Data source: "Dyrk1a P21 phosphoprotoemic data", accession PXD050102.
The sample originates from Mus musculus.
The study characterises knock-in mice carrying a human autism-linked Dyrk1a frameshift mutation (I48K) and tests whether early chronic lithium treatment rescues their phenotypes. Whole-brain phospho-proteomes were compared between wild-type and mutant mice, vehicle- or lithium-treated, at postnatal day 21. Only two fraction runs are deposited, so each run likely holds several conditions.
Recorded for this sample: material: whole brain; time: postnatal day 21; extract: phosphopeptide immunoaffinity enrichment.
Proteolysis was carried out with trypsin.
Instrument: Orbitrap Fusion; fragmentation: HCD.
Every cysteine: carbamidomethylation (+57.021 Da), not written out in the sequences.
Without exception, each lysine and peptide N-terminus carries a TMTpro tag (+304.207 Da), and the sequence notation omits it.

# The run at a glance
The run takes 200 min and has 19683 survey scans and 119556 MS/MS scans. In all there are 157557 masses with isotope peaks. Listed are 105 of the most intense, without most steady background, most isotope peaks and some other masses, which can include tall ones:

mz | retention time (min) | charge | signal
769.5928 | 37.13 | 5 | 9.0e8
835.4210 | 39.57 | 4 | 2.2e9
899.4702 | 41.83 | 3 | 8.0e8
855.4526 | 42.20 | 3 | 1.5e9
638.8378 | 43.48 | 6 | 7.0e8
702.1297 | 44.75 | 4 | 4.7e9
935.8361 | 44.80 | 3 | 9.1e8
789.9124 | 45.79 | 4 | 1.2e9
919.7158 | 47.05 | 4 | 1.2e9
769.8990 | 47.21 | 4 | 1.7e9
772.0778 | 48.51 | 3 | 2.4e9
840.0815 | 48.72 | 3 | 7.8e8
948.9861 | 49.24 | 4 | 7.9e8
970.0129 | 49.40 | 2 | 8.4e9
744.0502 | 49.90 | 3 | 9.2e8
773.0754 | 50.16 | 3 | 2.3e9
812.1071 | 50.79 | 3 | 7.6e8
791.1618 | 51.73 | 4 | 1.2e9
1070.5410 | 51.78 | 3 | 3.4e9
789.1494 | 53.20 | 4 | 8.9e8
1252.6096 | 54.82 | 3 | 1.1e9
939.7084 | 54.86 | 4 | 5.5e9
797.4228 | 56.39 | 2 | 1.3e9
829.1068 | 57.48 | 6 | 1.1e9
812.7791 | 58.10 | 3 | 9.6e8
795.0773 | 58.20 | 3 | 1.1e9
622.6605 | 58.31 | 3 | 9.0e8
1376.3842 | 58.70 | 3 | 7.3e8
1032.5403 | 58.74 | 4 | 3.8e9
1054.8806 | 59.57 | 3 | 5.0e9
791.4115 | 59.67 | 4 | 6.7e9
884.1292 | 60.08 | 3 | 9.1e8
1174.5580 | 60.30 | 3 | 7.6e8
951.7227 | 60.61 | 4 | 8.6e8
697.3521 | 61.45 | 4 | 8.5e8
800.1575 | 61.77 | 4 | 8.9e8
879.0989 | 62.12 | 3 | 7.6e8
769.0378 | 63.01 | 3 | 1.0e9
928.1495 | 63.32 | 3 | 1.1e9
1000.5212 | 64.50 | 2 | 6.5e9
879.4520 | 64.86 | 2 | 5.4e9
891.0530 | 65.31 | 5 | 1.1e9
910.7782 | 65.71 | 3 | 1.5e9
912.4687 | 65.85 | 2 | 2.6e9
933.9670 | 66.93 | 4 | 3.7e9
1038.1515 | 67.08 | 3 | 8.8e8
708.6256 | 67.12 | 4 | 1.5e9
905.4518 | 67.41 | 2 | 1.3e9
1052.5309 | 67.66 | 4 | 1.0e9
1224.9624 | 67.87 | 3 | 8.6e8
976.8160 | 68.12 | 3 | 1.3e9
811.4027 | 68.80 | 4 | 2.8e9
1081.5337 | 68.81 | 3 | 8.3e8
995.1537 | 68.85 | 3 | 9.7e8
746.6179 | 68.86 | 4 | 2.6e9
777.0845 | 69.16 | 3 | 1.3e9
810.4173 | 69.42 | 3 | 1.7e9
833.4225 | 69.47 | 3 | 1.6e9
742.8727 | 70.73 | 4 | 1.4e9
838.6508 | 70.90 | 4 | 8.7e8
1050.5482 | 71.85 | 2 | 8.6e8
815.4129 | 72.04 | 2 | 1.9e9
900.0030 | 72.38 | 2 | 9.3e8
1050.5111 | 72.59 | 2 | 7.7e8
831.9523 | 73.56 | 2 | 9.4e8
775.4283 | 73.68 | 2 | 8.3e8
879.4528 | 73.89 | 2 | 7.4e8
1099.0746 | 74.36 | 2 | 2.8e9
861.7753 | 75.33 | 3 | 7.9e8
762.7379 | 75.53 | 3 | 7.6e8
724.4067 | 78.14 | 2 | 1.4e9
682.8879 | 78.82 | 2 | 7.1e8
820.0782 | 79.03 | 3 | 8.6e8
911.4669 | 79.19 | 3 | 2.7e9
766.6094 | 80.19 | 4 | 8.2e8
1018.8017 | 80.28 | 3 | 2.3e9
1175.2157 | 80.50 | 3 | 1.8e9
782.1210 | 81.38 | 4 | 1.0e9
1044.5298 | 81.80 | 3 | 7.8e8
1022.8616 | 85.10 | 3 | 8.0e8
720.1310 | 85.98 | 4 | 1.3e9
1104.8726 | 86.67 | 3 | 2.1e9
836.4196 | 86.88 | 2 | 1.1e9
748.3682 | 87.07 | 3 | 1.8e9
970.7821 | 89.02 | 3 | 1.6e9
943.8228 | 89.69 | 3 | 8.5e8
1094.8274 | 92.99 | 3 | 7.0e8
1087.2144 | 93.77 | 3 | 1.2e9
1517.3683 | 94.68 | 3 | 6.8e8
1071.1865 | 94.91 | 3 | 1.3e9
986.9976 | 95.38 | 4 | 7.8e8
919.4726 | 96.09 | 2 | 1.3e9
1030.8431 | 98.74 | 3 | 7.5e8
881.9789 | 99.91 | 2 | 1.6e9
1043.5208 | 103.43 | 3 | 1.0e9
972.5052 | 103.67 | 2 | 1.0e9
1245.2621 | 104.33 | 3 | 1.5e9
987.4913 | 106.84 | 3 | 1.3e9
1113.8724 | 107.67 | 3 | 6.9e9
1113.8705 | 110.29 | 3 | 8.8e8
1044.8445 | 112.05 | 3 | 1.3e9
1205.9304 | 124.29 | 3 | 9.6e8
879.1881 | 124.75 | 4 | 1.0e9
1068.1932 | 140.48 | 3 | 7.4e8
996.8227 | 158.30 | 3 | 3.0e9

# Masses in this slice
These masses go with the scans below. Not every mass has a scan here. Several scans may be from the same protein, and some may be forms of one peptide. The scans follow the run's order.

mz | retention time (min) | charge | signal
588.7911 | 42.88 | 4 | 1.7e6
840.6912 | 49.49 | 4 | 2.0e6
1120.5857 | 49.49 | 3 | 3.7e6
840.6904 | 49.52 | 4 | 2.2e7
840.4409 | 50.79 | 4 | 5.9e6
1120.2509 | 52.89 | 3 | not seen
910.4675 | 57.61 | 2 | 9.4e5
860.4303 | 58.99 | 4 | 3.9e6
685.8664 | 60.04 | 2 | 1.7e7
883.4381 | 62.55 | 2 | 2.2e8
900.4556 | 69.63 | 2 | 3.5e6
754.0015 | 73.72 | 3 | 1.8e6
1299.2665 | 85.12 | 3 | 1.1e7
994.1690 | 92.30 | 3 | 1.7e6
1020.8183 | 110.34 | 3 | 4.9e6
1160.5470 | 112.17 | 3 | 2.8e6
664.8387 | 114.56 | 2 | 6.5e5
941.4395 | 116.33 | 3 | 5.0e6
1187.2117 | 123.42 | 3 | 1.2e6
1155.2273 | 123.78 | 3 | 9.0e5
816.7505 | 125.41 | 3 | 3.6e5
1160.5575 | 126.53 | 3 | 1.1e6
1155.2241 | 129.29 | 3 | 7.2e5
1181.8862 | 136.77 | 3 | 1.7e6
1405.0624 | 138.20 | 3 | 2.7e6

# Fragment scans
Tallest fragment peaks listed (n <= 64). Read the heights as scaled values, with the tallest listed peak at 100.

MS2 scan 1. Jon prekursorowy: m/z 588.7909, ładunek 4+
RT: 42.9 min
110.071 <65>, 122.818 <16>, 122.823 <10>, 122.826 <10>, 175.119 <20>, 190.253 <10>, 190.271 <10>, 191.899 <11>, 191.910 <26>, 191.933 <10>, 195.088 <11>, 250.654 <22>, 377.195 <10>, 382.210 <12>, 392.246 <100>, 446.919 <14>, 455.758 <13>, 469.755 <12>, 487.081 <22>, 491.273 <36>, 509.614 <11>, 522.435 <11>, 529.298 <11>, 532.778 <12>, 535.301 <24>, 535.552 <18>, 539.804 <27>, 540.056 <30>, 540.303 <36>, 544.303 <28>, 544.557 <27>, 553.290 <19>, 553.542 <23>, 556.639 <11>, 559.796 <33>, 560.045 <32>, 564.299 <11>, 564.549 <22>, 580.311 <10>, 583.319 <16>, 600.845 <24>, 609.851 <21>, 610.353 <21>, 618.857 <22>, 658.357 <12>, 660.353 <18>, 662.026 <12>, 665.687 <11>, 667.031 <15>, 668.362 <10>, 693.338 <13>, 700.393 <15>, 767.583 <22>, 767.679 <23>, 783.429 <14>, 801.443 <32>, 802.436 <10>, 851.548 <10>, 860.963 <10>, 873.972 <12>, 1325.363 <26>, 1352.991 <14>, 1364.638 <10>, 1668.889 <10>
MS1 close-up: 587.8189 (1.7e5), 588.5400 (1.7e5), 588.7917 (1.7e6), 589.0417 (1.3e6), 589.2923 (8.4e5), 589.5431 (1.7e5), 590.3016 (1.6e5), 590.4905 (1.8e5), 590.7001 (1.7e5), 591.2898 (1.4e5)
Best candidate: SPPGGTHGS[Phospho]LKTS[Phospho]AMR, probability 0.55; or SPPGGTHGS[Phospho]LKT[Phospho]SAMR, probability 0.20
Localization is not certain.
Source protein: Adhesion G protein-coupled receptor L1 (Adgrl1, Q80TR1), if the peptide is right
Annotated peaks, assuming the first:
y1 +R 175.12
y3 +AM 377.20
b1 +S 392.25
b5 700.39
b6 +T 801.44
b7++ +H 469.76
b6-H2O 783.43
b9-H3PO4++ 532.78
p-H3PO4++++ 564.30
imm. H 110.07
p-H3PO4++++ isotope 564.55

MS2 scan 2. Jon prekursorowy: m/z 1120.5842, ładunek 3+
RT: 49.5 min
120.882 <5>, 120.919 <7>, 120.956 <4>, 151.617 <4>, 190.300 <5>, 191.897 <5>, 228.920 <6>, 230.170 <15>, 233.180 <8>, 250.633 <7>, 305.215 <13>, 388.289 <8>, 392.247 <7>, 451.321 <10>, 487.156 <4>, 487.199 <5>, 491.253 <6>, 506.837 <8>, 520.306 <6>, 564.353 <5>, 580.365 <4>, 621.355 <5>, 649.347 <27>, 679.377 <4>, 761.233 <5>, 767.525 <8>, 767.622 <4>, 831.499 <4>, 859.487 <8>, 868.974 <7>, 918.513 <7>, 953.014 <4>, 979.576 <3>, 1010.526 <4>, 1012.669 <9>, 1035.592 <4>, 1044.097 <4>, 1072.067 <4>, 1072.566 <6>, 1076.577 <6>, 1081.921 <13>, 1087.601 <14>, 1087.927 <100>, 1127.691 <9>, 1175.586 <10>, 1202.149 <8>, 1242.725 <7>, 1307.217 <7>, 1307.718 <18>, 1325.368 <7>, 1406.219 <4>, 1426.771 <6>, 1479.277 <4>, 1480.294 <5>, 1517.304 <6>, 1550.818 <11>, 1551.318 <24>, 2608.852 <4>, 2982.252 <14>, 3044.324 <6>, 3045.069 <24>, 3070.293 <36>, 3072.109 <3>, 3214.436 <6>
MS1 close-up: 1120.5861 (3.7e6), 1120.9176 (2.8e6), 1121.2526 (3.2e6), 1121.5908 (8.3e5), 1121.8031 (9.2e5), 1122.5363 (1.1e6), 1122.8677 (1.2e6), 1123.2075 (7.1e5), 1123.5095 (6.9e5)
Best candidate: SQEPISNDQ[Deamidated]KVS[Phospho]DDDKEK, probability 0.90
Source protein: Protein LYRIC (Mtdh, Q80WJ7)
Annotated peaks:
y1 +K 451.32
y2 +E 580.37
y3 +K 1012.67
y3++ 506.84
y4 +D 1127.69
y4++ 564.35
y5 +D 1242.73
y6++ +D 679.38
b1 +S 392.25
b2 +Q 520.31
b3 +E 649.35
b5 +PI 859.49
b8 +SND 1175.59
b10++ +Q[Deamidated]K 868.97
b11++ +V 918.51
y7-H3PO4 1426.77
y9-H3PO4++ 979.58
y10-H3PO4++ 1044.10
y13-H3PO4++ 1202.15
y15-H3PO4++ 1307.22
b12-H3PO4++ 953.01
b13-H3PO4++ 1010.53
b17-H3PO4++ 1406.22
a3 621.36
p-H3PO4+++ 1087.93
intact tag 305.22
y15-H3PO4++ isotope 1307.72

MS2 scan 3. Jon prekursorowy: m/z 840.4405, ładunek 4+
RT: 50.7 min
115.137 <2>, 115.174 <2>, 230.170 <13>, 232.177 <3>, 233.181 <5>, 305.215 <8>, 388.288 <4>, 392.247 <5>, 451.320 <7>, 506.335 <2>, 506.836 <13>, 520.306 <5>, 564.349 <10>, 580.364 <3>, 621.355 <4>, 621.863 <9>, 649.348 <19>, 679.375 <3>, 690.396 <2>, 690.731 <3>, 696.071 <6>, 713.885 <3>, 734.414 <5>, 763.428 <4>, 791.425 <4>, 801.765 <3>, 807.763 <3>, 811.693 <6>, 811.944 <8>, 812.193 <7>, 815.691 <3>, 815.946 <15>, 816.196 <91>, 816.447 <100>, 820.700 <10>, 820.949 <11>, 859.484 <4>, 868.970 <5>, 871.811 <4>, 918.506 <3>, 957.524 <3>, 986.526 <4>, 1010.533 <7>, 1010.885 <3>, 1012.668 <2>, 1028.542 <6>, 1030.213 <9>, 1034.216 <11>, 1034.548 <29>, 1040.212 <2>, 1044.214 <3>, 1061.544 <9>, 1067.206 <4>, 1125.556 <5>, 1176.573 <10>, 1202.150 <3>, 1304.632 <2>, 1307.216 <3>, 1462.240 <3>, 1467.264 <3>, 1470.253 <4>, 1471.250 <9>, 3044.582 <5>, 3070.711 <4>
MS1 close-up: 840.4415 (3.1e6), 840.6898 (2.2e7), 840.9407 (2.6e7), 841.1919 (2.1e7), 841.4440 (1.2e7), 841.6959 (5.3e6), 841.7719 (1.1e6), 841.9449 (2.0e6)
Compared with scan 2, the neutral mass is about 1.00 Da lighter. The peaks in common include scan 2's b3, b5, y1, y2, y3, y3++, y4++ and y6++.
Best candidate: SQEPISNDQKVS[Phospho]DDDKEK, probability 0.95
Source protein: Protein LYRIC (Mtdh, Q80WJ7)
Annotated peaks:
y1 +K 451.32
y2 +E 580.36
y3 +K 1012.67
y3++ 506.84
y4++ +D 564.35
y5++ +D 621.86
y6++ +D 679.38
b1 +S 392.25
b2 +Q 520.31
b3 +E 649.35
b5 +PI 859.48
y7-H3PO4++ 713.89
y8-H3PO4++ 763.43
a3 621.36
p-H3PO4++++ 815.95
intact tag 305.22

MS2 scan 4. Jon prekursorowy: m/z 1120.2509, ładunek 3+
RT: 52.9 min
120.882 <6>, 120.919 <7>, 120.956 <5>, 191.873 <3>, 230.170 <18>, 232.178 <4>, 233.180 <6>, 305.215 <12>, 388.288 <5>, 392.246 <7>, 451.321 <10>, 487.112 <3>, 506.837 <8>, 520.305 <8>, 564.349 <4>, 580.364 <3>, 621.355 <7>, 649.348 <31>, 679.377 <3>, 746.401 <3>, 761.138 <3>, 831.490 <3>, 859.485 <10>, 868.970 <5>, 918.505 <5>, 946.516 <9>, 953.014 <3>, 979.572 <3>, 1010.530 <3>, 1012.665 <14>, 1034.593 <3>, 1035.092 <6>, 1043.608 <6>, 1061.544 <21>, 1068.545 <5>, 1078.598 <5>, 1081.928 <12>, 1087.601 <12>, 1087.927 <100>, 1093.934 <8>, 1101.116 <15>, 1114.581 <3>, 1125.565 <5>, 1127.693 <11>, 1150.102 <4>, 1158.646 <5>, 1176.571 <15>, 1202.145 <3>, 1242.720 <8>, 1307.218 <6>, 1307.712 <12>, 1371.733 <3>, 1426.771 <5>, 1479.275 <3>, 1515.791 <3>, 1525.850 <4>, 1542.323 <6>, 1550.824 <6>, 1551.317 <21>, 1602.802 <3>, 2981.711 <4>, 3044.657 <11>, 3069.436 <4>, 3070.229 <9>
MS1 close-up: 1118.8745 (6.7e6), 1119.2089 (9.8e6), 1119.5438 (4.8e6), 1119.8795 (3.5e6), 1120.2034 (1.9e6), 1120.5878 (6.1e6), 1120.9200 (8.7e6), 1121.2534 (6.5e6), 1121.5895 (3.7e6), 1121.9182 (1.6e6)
Same neutral mass as scan 3, at another charge, but 2 min later. The peaks in common include scan 3's b3, b5, y1, y2, y3, y3++, y4++ and y6++.
Best candidate: SQEPISNDQKVS[Phospho]DDDKEK, probability 0.99
Source protein: Protein LYRIC (Mtdh, Q80WJ7)
Annotated peaks:
y1 +K 451.32
y2 +E 580.36
y3 +K 1012.67
y3++ 506.84
y4 +D 1127.69
y4++ 564.35
y5 +D 1242.72
y6++ +D 679.38
y11++ 1150.10
b1 +S 392.25
b2 +Q 520.31
b3 +E 649.35
b4 +P 746.40
b5 +I 859.49
b6 +S 946.52
y7-H3PO4 1426.77
y8-H3PO4 1525.85
y9-H3PO4++ 979.57
y10-H3PO4++ 1043.61
y11-H3PO4++ 1101.12
a3 621.36
a5 831.49
p-H3PO4+++ 1087.60
p-NH3+++ 1114.58
intact tag 305.22

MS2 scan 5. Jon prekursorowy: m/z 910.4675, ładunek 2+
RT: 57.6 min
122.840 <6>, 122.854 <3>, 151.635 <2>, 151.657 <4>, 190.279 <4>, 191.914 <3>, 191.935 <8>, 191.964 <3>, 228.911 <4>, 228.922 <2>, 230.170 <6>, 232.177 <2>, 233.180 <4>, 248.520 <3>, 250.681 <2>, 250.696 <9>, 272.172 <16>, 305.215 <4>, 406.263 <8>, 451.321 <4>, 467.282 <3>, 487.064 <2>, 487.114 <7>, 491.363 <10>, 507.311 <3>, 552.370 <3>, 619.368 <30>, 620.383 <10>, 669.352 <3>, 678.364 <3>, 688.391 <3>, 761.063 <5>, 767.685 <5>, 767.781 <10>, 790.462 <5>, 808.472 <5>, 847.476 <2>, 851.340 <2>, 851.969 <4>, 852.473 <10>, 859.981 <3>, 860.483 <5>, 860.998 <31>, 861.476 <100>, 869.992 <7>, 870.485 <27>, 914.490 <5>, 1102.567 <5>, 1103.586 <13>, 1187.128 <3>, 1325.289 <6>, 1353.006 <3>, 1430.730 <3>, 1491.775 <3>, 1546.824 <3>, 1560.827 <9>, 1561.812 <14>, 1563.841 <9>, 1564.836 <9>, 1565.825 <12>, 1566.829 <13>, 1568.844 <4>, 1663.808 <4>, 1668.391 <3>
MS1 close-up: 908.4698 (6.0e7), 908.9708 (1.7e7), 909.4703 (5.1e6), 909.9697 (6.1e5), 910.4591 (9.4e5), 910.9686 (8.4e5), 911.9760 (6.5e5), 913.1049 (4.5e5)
Best candidate: TTITSPES[Phospho]PHLPR, probability 0.99
Source protein: Rho guanine nucleotide exchange factor 4 (Arhgef4, E9PYK8)
Annotated peaks:
y2 +PR 272.17
y5 +PHL 619.37
b1 +T 406.26
b2 +T 507.31
b5 +ITS 808.47
y6-H3PO4 688.39
y8-H3PO4 914.49
y10-H3PO4 1102.57
b5-H2O 790.46
b8-H3PO4 1103.59
b10-H3PO4++ 669.35
p-H3PO4++ 861.48
intact tag 305.22

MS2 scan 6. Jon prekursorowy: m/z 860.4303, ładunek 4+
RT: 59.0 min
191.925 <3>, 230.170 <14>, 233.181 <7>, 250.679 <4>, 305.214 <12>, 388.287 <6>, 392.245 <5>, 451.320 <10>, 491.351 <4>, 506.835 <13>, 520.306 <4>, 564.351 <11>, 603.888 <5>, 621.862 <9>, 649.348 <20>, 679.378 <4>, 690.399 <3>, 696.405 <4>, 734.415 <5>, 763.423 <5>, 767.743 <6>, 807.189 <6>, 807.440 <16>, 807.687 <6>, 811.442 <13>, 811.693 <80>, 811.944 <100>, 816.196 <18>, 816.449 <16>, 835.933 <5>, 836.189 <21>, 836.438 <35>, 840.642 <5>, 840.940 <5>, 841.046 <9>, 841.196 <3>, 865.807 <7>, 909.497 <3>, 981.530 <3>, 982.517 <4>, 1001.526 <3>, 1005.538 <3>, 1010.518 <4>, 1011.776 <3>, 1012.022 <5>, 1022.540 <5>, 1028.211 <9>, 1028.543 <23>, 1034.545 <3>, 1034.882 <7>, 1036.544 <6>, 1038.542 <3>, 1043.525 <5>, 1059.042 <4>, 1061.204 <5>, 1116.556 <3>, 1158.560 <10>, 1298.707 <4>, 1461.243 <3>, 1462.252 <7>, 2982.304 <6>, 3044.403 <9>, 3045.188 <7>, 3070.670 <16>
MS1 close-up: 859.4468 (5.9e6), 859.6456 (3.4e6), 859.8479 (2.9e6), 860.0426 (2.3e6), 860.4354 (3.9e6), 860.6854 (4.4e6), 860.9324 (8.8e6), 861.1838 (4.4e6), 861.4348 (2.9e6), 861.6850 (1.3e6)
Relative to scan 3, the neutral mass is about 79.96 Da heavier. The peaks in common include that scan's b1, b2, b3, y1, y3++, y4++, y5++ and y6++.
Best candidate: SQEPIS[Phospho]NDQKVS[Phospho]DDDKEK, probability 0.99
Source protein: Protein LYRIC (Mtdh, Q80WJ7)
Annotated peaks:
y1 +K 451.32
y3++ +KE 506.84
y4++ +D 564.35
y5++ +D 621.86
y6++ +D 679.38
b1 +S 392.25
b2 +Q 520.31
b3 +E 649.35
y8-H3PO4++ 763.42
p-H3PO4++++ 835.93
intact tag 305.21

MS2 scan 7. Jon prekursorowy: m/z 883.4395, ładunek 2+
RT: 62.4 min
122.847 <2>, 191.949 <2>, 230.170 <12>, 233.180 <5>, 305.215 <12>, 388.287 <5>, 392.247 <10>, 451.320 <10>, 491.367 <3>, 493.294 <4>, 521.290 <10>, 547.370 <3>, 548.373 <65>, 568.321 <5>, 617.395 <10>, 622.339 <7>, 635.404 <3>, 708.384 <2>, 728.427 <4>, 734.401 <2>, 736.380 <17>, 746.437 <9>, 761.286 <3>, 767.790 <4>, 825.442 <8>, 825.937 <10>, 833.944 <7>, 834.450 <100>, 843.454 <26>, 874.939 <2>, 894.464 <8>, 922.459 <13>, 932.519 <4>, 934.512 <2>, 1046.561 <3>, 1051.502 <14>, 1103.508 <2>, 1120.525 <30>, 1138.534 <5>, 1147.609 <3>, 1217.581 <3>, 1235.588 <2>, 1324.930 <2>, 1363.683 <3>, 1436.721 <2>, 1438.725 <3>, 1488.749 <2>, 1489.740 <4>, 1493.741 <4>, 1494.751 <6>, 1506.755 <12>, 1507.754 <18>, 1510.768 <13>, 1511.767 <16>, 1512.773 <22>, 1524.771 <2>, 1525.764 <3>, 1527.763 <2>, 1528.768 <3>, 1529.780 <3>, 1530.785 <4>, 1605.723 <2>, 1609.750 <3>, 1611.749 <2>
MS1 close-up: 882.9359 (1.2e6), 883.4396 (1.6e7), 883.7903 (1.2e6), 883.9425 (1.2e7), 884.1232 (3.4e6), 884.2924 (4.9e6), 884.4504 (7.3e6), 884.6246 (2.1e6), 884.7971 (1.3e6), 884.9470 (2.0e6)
Best candidate: SETNWES[Phospho]PK, probability 0.99
Source protein: Protein LYRIC (Mtdh, Q80WJ7)
Annotated peaks:
y1 +K 451.32
y2 +P 548.37
b1 +S 392.25
b2 +E 521.29
b3 +T 622.34
b4 +N 736.38
b5 +W 922.46
b6 +E 1051.50
y3-H3PO4 617.40
y4-H3PO4 746.44
y5-H3PO4 932.52
y6-H3PO4 1046.56
y7-H3PO4 1147.61
b7-H3PO4 1120.53
b8-H3PO4 1217.58
a2 493.29
a4 708.38
a5 894.46
p-H3PO4++ 834.45
intact tag 305.22

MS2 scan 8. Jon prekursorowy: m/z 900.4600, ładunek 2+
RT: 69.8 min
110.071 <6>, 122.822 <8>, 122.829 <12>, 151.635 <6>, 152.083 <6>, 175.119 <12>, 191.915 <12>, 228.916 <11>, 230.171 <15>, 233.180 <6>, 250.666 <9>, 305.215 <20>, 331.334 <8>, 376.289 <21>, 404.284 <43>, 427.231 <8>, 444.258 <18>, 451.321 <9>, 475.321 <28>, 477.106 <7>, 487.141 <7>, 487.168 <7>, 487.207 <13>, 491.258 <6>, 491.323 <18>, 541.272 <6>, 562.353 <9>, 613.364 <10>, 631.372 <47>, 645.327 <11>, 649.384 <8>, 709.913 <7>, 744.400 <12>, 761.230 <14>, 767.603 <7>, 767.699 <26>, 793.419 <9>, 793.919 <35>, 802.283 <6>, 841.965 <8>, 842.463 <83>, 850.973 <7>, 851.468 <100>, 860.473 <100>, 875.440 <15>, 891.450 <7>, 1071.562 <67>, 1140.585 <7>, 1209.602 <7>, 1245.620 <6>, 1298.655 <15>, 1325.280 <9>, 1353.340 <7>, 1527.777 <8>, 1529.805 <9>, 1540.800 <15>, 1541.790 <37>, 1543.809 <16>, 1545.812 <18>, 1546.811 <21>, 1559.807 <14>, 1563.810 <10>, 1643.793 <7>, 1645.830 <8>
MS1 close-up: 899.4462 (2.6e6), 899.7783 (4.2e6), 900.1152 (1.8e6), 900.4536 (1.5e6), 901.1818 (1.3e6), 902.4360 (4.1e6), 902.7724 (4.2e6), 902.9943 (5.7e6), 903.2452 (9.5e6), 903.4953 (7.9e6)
Best candidate: VASS[Phospho]PVMVSNPATR, probability 0.99
Source protein: Host cell factor 1 (Hcfc1, Q61191)
Annotated peaks:
y1 +R 175.12
y4 +PAT 444.26
y6 +SN 645.33
y7 +V 744.40
y8 +M 875.44
y10 +PV 1071.56
b1 +V 404.28
b2 +A 475.32
b3 +S 562.35
y4-NH3 427.23
y5-NH3 541.27
y11-H3PO4 1140.59
y13-H3PO4 1298.66
b4-H3PO4 631.37
a1 376.29
p-H3PO4++ 851.47
p-H2O++ 891.45
intact tag 305.22

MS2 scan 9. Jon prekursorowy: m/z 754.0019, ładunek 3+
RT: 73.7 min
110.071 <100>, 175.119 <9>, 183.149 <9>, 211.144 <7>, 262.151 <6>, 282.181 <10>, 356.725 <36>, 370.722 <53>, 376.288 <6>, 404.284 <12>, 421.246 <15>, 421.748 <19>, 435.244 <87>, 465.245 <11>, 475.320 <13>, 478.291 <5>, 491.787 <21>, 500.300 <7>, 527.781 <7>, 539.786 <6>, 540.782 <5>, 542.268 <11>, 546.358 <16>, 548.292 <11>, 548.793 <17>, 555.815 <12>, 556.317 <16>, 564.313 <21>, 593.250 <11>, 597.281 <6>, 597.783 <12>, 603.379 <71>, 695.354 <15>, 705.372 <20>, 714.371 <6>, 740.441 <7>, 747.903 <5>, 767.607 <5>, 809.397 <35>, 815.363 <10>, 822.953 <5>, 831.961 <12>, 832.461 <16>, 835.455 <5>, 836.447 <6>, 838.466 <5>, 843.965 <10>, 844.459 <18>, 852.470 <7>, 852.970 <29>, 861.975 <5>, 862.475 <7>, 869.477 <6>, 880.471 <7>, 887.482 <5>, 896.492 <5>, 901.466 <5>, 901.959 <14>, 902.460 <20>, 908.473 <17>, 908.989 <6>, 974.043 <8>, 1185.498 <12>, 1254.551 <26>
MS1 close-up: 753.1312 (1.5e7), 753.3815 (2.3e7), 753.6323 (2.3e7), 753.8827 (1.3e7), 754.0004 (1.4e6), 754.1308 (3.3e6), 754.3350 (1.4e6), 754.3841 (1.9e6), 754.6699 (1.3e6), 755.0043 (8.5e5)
Best candidate: CVMNVPS[Phospho]LCGTDHTER, probability 0.90; or CVMNVPSLCGT[Phospho]DHTER, probability 0.10
Localization is not certain.
Source protein: Protein kinase C beta type (Prkcb, P68404)
Annotated peaks, assuming the first:
y1 +R 175.12
y4 +HTE 542.27
y7 +GTD 815.36
b1 +C 465.25
b2 +V 564.31
b3 +M 695.35
b4 +N 809.40
b5 +V 908.47
y11-H3PO4 1254.55
a5 880.47
imm. H 110.07

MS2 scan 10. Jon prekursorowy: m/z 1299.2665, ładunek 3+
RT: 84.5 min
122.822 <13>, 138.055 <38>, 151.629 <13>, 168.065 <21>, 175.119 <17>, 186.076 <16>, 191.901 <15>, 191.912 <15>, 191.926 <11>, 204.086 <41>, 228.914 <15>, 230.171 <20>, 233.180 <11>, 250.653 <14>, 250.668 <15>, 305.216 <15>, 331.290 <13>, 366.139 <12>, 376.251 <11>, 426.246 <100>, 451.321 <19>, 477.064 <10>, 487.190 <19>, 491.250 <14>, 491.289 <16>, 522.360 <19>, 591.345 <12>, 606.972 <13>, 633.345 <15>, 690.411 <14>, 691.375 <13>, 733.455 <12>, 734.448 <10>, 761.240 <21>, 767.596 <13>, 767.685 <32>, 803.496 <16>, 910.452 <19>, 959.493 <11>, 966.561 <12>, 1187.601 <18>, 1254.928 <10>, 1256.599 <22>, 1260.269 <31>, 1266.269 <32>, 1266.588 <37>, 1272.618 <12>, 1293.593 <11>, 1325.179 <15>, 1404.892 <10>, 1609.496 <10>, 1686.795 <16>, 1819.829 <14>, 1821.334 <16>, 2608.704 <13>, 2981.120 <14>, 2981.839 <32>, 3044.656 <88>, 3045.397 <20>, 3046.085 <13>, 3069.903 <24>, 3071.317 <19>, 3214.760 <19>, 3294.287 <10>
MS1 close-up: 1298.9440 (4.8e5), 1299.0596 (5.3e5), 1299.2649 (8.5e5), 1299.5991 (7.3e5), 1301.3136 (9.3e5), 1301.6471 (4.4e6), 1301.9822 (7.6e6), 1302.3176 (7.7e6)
Best candidate: AQSVLYQSDLDESESCTAEDGATSRPLSS[Phospho]PPGR with an M+1 precursor, probability 0.50; or AQSVLYQSDLDESESCTAEDGATSRPLS[Phospho]SPPGR with an M+1 precursor, probability 0.05
Localization is not certain.
Source protein: Adhesion G protein-coupled receptor L1 (Adgrl1, Q80TR1), if the peptide is right
Annotated peaks, assuming the first:
y1 +R 175.12
y4 +PPG 426.25
b1 +A 376.25
b3 +QS 591.35
b4 +V 690.41
b5 +L 803.50
b6 +Y 966.56
p-H3PO4+++ 1266.27
intact tag 305.22

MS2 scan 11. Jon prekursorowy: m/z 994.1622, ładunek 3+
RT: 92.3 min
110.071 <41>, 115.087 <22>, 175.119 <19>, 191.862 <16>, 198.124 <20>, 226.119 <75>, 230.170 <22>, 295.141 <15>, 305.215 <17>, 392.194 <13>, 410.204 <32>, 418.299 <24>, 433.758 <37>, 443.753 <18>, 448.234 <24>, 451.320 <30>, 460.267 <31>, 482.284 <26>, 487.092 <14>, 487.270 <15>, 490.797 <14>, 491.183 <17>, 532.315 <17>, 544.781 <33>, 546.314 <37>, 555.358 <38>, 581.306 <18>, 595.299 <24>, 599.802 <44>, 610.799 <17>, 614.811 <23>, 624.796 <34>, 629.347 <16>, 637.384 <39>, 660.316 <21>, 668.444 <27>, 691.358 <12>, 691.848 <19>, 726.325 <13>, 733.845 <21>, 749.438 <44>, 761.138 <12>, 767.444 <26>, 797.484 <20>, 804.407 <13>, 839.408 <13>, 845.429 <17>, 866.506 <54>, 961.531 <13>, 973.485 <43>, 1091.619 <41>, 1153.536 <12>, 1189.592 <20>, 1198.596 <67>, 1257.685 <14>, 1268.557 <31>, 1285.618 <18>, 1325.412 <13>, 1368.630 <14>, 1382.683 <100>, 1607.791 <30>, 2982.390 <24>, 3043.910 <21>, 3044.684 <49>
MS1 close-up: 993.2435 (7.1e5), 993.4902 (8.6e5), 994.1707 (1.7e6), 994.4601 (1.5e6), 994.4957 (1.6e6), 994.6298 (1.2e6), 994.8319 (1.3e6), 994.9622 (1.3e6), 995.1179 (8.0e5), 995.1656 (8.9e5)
Best candidate: LHLES[Phospho]PQPSPQPSPQGAGNVDVWR, probability 0.99
Source protein: Cdc42 effector protein 2 (Cdc42ep2, Q8JZX9)
Annotated peaks:
y1 +R 175.12
y3 +VW 460.27
y7 845.43
y9 +GA 973.49
y11 +PQ 1198.60
y11++ 599.80
y12 +S 1285.62
y13 +P 1382.68
y13++ 691.85
y15 +PQ 1607.79
y15++ 804.41
b1 +L 418.30
b2 +H 555.36
b3 +L 668.44
b4 +E 797.48
b7 +S[Phospho]PQ 1189.59
b7++ 595.30
b5-H3PO4 866.51
b5-H3PO4++ 433.76
b6-H3PO4++ 482.28
b7-H3PO4 1091.62
b7-H3PO4++ 546.31
internal PQ-CO 198.12
internal PQ 226.12
internal PQPS 410.20
imm. H 110.07
intact tag 305.22

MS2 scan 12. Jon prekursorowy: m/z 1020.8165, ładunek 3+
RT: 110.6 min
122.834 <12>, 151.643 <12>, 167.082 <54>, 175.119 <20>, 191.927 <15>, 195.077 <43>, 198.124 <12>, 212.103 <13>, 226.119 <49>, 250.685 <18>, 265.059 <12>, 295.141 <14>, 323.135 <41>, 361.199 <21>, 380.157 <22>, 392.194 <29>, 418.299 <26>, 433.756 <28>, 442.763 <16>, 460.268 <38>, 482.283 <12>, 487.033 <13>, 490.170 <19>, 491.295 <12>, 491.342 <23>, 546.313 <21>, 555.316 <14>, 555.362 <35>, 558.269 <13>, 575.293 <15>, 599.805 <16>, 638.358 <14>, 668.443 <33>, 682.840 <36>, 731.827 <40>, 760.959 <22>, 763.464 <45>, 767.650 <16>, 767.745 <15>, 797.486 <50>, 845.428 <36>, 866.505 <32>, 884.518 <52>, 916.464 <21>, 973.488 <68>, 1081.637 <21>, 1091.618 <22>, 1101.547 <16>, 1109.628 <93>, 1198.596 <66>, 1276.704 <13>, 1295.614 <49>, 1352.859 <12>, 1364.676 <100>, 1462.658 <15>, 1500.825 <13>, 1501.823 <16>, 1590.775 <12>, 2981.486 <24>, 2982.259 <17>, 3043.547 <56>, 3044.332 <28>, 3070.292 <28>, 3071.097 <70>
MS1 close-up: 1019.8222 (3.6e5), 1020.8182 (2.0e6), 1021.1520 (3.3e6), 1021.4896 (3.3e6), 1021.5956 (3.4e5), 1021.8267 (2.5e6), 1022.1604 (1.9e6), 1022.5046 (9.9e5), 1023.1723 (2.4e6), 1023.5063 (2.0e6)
Against scan 11, the neutral mass is about 79.96 Da heavier. Shared peaks include scan 11's b3, b4, y1, y3, y7, y9, y11 and y11++. Moved by the same mass, divided by the ion's charge: that scan's y13 to 1462.66, y13++ to 731.83.
Best candidate: LHLESPQPS[Phospho]PQPS[Phospho]PQGAGNVDVWR, probability 0.99
Source protein: Cdc42 effector protein 2 (Cdc42ep2, Q8JZX9)
Annotated peaks:
y1 +R 175.12
y2 +W 361.20
y3 +V 460.27
y4 +D 575.29
y7 +GNV 845.43
y8 +A 916.46
y9 +G 973.49
y10 +Q 1101.55
y11 +P 1198.60
y11++ 599.81
y13 +PS[Phospho] 1462.66
y13++ 731.83
b1 +L 418.30
b2 +H 555.36
b3 +L 668.44
b4 +E 797.49
b5 +S 884.52
b5++ 442.76
b7 +PQ 1109.63
b7++ 555.32
y4-NH3 558.27
y13-H3PO4 1364.68
y13-H3PO4++ 682.84
b5-H2O 866.51
b5-H2O++ 433.76
b6-H2O++ 482.28
b7-H2O 1091.62
b7-H2O++ 546.31
b9-H3PO4++ 638.36
b11-H3PO4 1500.83
a7 1081.64
internal PQ-CO 198.12
internal PQ 226.12
internal PS[Phospho] 265.06
internal PQPS[Phospho] 490.17
b11-H3PO4 isotope 1501.82

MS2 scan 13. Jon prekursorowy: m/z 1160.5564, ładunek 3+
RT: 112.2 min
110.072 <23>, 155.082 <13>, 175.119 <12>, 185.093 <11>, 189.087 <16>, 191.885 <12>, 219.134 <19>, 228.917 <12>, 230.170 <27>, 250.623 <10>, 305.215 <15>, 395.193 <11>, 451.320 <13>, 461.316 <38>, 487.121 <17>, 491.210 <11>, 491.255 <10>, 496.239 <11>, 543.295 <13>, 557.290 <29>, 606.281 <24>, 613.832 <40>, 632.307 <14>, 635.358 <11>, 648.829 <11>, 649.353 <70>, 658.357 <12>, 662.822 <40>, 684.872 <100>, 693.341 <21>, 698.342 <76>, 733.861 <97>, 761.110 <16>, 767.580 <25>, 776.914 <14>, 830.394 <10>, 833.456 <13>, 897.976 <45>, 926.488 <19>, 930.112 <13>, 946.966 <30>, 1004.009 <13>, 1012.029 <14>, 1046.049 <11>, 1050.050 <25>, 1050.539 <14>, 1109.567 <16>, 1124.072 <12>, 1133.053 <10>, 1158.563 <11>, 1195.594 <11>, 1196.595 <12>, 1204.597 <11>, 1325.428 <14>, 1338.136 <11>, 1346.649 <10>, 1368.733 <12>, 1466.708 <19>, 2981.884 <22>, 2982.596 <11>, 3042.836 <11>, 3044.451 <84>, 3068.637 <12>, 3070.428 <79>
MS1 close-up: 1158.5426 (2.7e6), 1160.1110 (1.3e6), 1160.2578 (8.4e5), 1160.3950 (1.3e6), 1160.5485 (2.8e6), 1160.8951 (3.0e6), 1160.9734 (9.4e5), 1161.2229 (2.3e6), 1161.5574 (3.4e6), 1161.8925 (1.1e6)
Best candidate: RPS[Phospho]HEGYLAAPSLEGPGPDGDGQM[Oxidation]QLVTSL, probability 0.90
Source protein: Adhesion G protein-coupled receptor L1 (Adgrl1, Q80TR1)
Annotated peaks:
y2 +SL 219.13
b1 +R 461.32
b5++ 496.24
b7++ +GY 606.28
b8++ +L 662.82
b9++ +A 698.34
b10 +A 1466.71
b10++ 733.86
b14++ 946.97
b19++ 1158.56
b7-H3PO4++ 557.29
b8-H3PO4++ 613.83
b9-H3PO4++ 649.35
b10-H3PO4 1368.73
b10-H3PO4++ 684.87
b12-H3PO4++ 776.91
b13-H3PO4++ 833.46
b14-H3PO4++ 897.98
b15-H3PO4++ 926.49
b19-H3PO4++ 1109.57
b21-H3PO4++ 1195.59
internal GP 155.08
internal PS 185.09
internal TS 189.09
imm. H 110.07
intact tag 305.22

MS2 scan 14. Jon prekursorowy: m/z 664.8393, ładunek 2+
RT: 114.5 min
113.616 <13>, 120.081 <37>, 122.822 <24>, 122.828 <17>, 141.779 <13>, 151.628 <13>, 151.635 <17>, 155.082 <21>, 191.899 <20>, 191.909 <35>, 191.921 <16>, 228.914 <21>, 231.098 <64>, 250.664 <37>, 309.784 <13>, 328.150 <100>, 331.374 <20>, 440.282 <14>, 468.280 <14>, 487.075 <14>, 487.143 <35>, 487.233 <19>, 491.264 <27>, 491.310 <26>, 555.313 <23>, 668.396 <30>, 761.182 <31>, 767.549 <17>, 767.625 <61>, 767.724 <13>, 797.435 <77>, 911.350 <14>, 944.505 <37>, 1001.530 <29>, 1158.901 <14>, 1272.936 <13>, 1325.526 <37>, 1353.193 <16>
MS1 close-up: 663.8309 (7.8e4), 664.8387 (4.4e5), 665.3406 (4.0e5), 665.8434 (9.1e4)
Best candidate: YSLEFGPPD, probability 0.99
Source protein: Adhesion G protein-coupled receptor L1 (Adgrl1, Q80TR1) (or a close relative)
Annotated peaks:
y2 +PD 231.10
y3 +P 328.15
b1 +Y 468.28
b2 +S 555.31
b3 +L 668.40
b4 +E 797.44
b5 +F 944.51
b6 +G 1001.53
a1 440.28
internal GP 155.08
imm. F 120.08

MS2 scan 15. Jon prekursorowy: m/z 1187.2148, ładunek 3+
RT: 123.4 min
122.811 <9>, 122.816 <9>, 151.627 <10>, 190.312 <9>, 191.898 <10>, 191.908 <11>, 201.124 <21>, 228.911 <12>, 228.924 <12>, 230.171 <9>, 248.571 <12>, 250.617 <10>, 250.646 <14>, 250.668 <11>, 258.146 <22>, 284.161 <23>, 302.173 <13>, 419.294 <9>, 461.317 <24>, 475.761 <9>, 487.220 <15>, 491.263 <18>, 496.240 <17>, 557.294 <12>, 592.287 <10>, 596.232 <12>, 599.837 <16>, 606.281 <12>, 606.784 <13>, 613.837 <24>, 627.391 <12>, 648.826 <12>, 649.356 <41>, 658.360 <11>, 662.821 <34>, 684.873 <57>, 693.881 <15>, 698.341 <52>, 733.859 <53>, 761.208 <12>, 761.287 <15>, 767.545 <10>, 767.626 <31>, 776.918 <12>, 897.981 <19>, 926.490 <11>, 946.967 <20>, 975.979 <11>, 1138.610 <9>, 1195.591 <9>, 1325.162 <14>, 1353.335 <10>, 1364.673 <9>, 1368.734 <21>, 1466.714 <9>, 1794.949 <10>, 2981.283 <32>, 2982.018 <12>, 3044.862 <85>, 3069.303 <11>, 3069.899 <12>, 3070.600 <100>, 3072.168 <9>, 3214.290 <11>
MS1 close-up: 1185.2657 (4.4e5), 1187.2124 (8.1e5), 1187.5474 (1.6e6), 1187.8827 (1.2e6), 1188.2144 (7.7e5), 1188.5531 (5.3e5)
Compared with scan 13, this peptide measures about 79.98 Da heavier. Recurring here: scan 13's b1, b5++, b7++, b8++, b9++, b10, b10++ and b14++.
Best candidate: RPS[Phospho]HEGYLAAPSLEGPGPDGDGQM[Oxidation]QLVTS[Phospho]L, probability 0.85
Source protein: Adhesion G protein-coupled receptor L1 (Adgrl1, Q80TR1)
Annotated peaks:
b1 +R 461.32
b5++ 496.24
b7++ +GY 606.28
b8++ +L 662.82
b9++ +A 698.34
b10 +A 1466.71
b10++ 733.86
b14++ 946.97
y2-H3PO4 201.12
y3-H3PO4 302.17
b3-H3PO4 627.39
b6-H3PO4++ 475.76
b7-H3PO4++ 557.29
b8-H3PO4++ 613.84
b9-H3PO4++ 649.36
b10-H3PO4 1368.73
b10-H3PO4++ 684.87
b12-H3PO4++ 776.92
b14-H3PO4 1794.95
b14-H3PO4++ 897.98
b15-H3PO4++ 926.49
b21-H3PO4++ 1195.59
b7++ isotope 606.78

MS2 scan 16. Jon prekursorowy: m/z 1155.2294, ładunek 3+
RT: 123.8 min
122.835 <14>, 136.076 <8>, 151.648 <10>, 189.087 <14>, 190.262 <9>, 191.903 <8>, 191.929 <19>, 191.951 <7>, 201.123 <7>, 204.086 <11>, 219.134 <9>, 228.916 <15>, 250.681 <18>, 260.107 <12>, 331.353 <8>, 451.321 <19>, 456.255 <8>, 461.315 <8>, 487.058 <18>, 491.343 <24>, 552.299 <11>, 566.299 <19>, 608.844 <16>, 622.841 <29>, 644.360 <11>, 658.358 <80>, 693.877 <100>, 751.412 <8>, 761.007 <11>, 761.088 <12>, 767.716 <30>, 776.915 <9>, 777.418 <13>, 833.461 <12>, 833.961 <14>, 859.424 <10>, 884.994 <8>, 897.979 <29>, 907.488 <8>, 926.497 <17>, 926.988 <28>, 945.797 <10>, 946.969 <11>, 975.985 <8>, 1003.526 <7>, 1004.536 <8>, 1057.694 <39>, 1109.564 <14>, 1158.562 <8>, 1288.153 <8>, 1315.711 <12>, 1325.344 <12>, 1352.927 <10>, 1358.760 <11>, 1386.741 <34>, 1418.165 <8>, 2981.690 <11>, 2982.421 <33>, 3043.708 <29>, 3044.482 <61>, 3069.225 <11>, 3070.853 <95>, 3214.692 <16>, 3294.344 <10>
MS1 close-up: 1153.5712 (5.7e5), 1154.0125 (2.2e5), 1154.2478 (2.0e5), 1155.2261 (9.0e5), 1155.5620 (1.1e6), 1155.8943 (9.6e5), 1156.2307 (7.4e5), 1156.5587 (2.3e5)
Compared with scan 13, this peptide measures about 15.98 Da lighter. Shared peaks include that scan's b1, b14++, b19++ and y2.
Best candidate: RPSHEGYLAAPS[Phospho]LEGPGPDGDGQMQLVTSL, probability 0.90
Source protein: Adhesion G protein-coupled receptor L1 (Adgrl1, Q80TR1)
Annotated peaks:
y2 +SL 219.13
b1 +R 461.32
b5++ 456.26
b7++ +GY 566.30
b8++ +L 622.84
b9 +A 1315.71
b9++ 658.36
b10 +A 1386.74
b10++ 693.88
b14++ 946.97
b19++ 1158.56
y2-H2O 201.12
b12-H3PO4++ 776.92
b13-H3PO4++ 833.46
b14-H3PO4++ 897.98
b15-H3PO4++ 926.50
b17-H3PO4++ 1003.53
b19-H3PO4++ 1109.56
a10 1358.76
imm. Y 136.08
b12-H3PO4++ isotope 777.42
b13-H3PO4++ isotope 833.96

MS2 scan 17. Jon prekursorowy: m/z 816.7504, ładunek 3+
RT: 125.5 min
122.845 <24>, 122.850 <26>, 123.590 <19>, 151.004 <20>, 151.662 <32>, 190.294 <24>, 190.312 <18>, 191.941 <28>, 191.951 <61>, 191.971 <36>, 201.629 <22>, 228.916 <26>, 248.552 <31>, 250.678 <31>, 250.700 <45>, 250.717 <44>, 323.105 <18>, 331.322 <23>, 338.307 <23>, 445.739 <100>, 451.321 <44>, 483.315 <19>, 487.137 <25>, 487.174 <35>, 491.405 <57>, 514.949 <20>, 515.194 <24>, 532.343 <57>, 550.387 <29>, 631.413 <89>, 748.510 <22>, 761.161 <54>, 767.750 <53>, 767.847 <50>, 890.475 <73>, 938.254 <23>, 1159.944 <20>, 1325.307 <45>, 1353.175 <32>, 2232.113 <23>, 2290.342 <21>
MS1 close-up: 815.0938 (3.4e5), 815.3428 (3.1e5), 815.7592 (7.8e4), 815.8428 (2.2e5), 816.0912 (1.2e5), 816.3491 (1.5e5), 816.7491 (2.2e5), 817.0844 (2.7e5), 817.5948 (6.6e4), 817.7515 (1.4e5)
Best candidate: NLVPMDPN[Deamidated]GLSDPY[Phospho]VK, probability 0.65; or NLVPMDPNGLSDPY[Phospho]VK with an M+1 precursor, probability 0.05
The 1 Da shift has two readings: isotope or deamidation.
Source protein: Protein kinase C beta type (Prkcb, P68404), if the peptide is right
Annotated peaks, assuming the first:
y1 +K 451.32
y2 +V 550.39
y4 +PY[Phospho] 890.48
y4++ 445.74
b2 +NL 532.34
b3 +V 631.41

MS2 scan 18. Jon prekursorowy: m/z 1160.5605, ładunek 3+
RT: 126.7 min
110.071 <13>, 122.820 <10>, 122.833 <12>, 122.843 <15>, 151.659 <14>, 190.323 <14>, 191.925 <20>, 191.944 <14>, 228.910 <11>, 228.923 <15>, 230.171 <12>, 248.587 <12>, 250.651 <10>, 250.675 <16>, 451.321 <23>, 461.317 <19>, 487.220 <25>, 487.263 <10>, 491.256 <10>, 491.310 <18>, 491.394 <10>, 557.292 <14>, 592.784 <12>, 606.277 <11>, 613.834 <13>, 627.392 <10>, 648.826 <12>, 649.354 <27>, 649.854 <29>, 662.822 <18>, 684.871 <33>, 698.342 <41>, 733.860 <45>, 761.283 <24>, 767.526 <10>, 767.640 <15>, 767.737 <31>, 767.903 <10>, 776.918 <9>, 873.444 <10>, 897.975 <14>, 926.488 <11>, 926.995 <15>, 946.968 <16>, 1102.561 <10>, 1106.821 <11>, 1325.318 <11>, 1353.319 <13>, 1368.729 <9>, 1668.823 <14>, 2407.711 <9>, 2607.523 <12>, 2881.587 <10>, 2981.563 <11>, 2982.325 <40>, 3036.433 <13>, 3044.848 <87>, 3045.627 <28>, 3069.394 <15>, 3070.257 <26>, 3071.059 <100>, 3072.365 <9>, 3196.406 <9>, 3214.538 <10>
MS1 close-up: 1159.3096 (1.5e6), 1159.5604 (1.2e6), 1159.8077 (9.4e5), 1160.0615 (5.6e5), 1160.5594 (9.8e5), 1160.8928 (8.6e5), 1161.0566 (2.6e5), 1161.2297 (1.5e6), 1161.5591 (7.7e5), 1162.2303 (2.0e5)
The same precursor as scan 13, but 15 min later. Recurring here: that scan's b1, b7++, b8++, b9++, b10++ and b14++.
Best candidate: RPS[Phospho]HEGYLAAPSLEGPGPDGDGQM[Oxidation]QLVTSL, probability 0.90
Source protein: Adhesion G protein-coupled receptor L1 (Adgrl1, Q80TR1)
Annotated peaks:
b1 +R 461.32
b7++ 606.28
b8++ +L 662.82
b9++ +A 698.34
b10++ +A 733.86
b14++ 946.97
b3-H3PO4 627.39
b7-H3PO4++ 557.29
b8-H3PO4++ 613.83
b9-H3PO4++ 649.35
b10-H3PO4 1368.73
b10-H3PO4++ 684.87
b12-H3PO4++ 776.92
b13-H2O++ 873.44
b14-H3PO4++ 897.98
b15-H3PO4++ 926.49
imm. H 110.07
b9-H3PO4++ isotope 649.85
b15-H3PO4++ isotope 927.00

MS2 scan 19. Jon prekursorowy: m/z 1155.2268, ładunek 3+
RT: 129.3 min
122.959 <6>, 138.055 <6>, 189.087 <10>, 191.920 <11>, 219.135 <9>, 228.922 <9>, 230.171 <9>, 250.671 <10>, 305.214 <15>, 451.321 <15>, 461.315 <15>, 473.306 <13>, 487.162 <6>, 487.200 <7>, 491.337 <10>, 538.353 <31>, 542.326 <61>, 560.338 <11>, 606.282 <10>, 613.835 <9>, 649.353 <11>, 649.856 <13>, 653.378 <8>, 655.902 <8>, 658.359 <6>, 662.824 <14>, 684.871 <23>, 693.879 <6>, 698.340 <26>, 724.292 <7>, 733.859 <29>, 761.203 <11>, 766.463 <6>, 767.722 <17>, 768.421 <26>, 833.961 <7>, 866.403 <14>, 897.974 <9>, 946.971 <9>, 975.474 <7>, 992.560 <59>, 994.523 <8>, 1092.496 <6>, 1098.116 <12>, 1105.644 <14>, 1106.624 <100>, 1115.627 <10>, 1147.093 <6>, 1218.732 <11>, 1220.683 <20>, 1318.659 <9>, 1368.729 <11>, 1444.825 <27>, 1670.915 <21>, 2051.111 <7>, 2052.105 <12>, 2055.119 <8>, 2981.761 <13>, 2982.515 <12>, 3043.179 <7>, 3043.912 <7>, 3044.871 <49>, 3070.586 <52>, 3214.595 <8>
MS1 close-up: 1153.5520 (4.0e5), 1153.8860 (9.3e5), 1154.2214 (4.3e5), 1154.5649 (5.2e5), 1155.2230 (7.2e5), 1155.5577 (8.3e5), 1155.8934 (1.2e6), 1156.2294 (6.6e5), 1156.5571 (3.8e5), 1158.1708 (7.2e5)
Same precursor as scan 16, but 6 min later. A modification may sit on another residue here, which would move the fragments between the two sites. Recurring here: that scan's b1, b14++ and y2.
Best candidate: RPS[Phospho]HEGYLAAPSLEGPGPDGDGQMQLVTSL, probability 0.90
Source protein: Adhesion G protein-coupled receptor L1 (Adgrl1, Q80TR1)
Annotated peaks:
y2 +SL 219.14
b1 +R 461.32
b7++ 606.28
b8++ +L 662.82
b9++ +A 698.34
b10++ +A 733.86
b14++ 946.97
b15++ +G 975.47
b8-H3PO4++ 613.84
b9-H3PO4++ 649.35
b10-H3PO4 1368.73
b10-H3PO4++ 684.87
b14-H3PO4++ 897.97
intact tag 305.21
b9-H3PO4++ isotope 649.86

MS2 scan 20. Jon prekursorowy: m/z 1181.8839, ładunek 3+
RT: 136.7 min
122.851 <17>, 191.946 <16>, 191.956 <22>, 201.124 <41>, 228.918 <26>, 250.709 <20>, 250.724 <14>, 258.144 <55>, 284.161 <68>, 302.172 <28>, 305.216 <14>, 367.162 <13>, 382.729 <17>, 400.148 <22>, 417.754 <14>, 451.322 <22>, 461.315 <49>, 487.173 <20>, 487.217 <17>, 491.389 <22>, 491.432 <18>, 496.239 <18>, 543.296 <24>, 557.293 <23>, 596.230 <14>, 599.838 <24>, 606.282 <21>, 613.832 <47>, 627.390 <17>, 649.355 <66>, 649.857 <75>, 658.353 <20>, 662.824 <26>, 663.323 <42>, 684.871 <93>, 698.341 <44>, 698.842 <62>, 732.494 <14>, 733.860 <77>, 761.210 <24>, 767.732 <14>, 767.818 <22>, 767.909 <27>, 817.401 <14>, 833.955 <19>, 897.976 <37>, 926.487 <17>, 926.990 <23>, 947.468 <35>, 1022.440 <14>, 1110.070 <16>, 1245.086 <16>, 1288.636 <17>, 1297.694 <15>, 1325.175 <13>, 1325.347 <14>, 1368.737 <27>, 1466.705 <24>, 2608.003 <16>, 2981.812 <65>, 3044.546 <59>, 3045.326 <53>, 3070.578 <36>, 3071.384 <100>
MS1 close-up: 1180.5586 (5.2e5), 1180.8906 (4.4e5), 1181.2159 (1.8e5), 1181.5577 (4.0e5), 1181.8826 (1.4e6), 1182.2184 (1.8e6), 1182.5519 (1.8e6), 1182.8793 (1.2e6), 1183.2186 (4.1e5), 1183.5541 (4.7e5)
Against scan 16, the neutral mass is about 79.96 Da heavier. The peaks in common include that scan's b1. Shifted by that mass, divided by the ion's charge: scan 16's b5++ to 496.24, b7++ to 606.28, b8++ to 662.82, b9++ to 698.34, b10 to 1466.71.
Best candidate: RPS[Phospho]HEGYLAAPSLEGPGPDGDGQMQLVTS[Phospho]L, probability 0.90
Source protein: Adhesion G protein-coupled receptor L1 (Adgrl1, Q80TR1)
Annotated peaks:
y3 +TS[Phospho]L 400.15
b1 +R 461.32
b5++ 496.24
b7++ +GY 606.28
b8++ +L 662.82
b9++ +A 698.34
b10 +A 1466.71
b10++ 733.86
y2-H3PO4 201.12
y3-H3PO4 302.17
b3-H3PO4 627.39
b4-H3PO4++ 382.73
b7-H3PO4++ 557.29
b8-H3PO4++ 613.83
b9-H3PO4 1297.69
b9-H3PO4++ 649.36
b10-H3PO4 1368.74
b10-H3PO4++ 684.87
b14-H3PO4++ 897.98
b15-H3PO4++ 926.49
internal PGPD 367.16
intact tag 305.22
b9-H3PO4++ isotope 649.86
b9++ isotope 698.84
b15-H3PO4++ isotope 926.99

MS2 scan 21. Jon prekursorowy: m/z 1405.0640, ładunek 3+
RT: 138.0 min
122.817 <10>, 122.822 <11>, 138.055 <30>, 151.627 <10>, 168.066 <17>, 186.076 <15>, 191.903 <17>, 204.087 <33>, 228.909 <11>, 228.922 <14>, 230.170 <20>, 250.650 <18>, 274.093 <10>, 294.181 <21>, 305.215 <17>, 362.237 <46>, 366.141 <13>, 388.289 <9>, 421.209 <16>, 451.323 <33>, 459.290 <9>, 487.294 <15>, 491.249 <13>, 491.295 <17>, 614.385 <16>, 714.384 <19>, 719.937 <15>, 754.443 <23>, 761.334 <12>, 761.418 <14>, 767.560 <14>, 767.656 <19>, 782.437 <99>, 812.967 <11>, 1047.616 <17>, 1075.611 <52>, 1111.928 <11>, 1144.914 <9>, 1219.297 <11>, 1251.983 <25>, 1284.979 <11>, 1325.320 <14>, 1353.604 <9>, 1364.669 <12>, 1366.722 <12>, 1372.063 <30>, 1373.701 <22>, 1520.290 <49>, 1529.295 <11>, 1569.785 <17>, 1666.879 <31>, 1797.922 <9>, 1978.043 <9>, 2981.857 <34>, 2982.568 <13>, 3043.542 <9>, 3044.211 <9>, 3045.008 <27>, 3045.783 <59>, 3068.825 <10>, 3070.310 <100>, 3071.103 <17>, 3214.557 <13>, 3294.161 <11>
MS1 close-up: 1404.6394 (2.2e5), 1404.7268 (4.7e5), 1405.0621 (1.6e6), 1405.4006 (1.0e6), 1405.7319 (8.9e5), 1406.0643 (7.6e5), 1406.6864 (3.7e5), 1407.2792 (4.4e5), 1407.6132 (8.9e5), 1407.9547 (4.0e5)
Best candidate: GPPPEPPVPPVPGVS[Phospho]EDEAGGPGSADRAEIELLYK with an M+1 precursor, probability 0.50; or GPPPEPPVPPVPGVSEDEAGGPGS[Phospho]ADRAEIELLYK with an M+1 precursor, probability 0.40
Localization is not certain.
Source protein: Adhesion G protein-coupled receptor L1 (Adgrl1, Q80TR1)
Annotated peaks, assuming the first:
y1 +K 451.32
y2 +Y 614.39
y9++ 719.94
y11++ +AD 812.97
b1 +G 362.24
b2 +P 459.29
b5 +PPE 782.44
b8 +PPV 1075.61
y24-H3PO4++ 1373.70
y27-H3PO4++ 1520.29
y30-H3PO4++ 1666.88
a5 754.44
a8 1047.62
p-H3PO4+++ 1372.06
internal PPV 294.18
internal PPPE 421.21
intact tag 305.22

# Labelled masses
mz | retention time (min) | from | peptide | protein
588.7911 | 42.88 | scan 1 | SPPGGTHGS[Phospho]LKTS[Phospho]AMR (uncertain) | Adgrl1, if the peptide is right
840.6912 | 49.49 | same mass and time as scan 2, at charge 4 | SQEPISNDQ[Deamidated]KVS[Phospho]DDDKEK | Mtdh
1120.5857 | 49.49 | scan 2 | SQEPISNDQ[Deamidated]KVS[Phospho]DDDKEK | Mtdh
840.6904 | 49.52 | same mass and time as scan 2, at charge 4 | SQEPISNDQ[Deamidated]KVS[Phospho]DDDKEK | Mtdh
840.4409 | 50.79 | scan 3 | SQEPISNDQKVS[Phospho]DDDKEK | Mtdh
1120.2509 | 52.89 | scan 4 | SQEPISNDQKVS[Phospho]DDDKEK | Mtdh
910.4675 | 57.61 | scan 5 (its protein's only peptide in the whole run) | TTITSPES[Phospho]PHLPR | Arhgef4 (rests on one peptide)
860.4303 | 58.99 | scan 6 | SQEPIS[Phospho]NDQKVS[Phospho]DDDKEK | Mtdh
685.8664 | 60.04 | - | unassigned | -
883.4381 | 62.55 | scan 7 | SETNWES[Phospho]PK | Mtdh
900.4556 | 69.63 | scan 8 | VASS[Phospho]PVMVSNPATR | Hcfc1
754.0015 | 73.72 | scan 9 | CVMNVPS[Phospho]LCGTDHTER (site uncertain) | Prkcb
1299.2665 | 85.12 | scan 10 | AQSVLYQSDLDESESCTAEDGATSRPLSS[Phospho]PPGR with an M+1 precursor (uncertain) | Adgrl1, if the peptide is right
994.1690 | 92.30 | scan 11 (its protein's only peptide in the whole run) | LHLES[Phospho]PQPSPQPSPQGAGNVDVWR | Cdc42ep2 (rests on one peptide)
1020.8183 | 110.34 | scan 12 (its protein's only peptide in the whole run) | LHLESPQPS[Phospho]PQPS[Phospho]PQGAGNVDVWR | Cdc42ep2 (rests on one peptide)
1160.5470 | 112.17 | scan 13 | RPS[Phospho]HEGYLAAPSLEGPGPDGDGQM[Oxidation]QLVTSL | Adgrl1
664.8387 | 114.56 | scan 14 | YSLEFGPPD | Adgrl1 (or a close relative)
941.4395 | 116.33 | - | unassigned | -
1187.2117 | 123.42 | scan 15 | RPS[Phospho]HEGYLAAPSLEGPGPDGDGQM[Oxidation]QLVTS[Phospho]L | Adgrl1
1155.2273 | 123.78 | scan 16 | RPSHEGYLAAPS[Phospho]LEGPGPDGDGQMQLVTSL | Adgrl1
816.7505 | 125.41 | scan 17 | NLVPMDPN[Deamidated]GLSDPY[Phospho]VK (uncertain) | Prkcb, if the peptide is right
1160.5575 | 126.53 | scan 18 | RPS[Phospho]HEGYLAAPSLEGPGPDGDGQM[Oxidation]QLVTSL | Adgrl1
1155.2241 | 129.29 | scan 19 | RPS[Phospho]HEGYLAAPSLEGPGPDGDGQMQLVTSL | Adgrl1
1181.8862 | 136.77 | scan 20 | RPS[Phospho]HEGYLAAPSLEGPGPDGDGQMQLVTS[Phospho]L | Adgrl1
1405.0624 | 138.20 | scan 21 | GPPPEPPVPPVPGVS[Phospho]EDEAGGPGSADRAEIELLYK with an M+1 precursor (site uncertain) | Adgrl1

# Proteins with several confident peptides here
- Scans 2, 3, 4, 6 and 7: 2 peptides of Protein LYRIC (Mtdh, Q80WJ7). These scans cover residues 412-429 and 559-567 of its 579 residues.
- Scans 13, 14, 15, 16, 18, 19, 20 and 21: 3 peptides of Adhesion G protein-coupled receptor L1 (Adgrl1, Q80TR1). These scans cover residues 387-395, 1296-1330 and 1437-1466 of its 1466 residues. 1 of the peptides could also come from a close relative. Scans 1 and 10 may belong here too.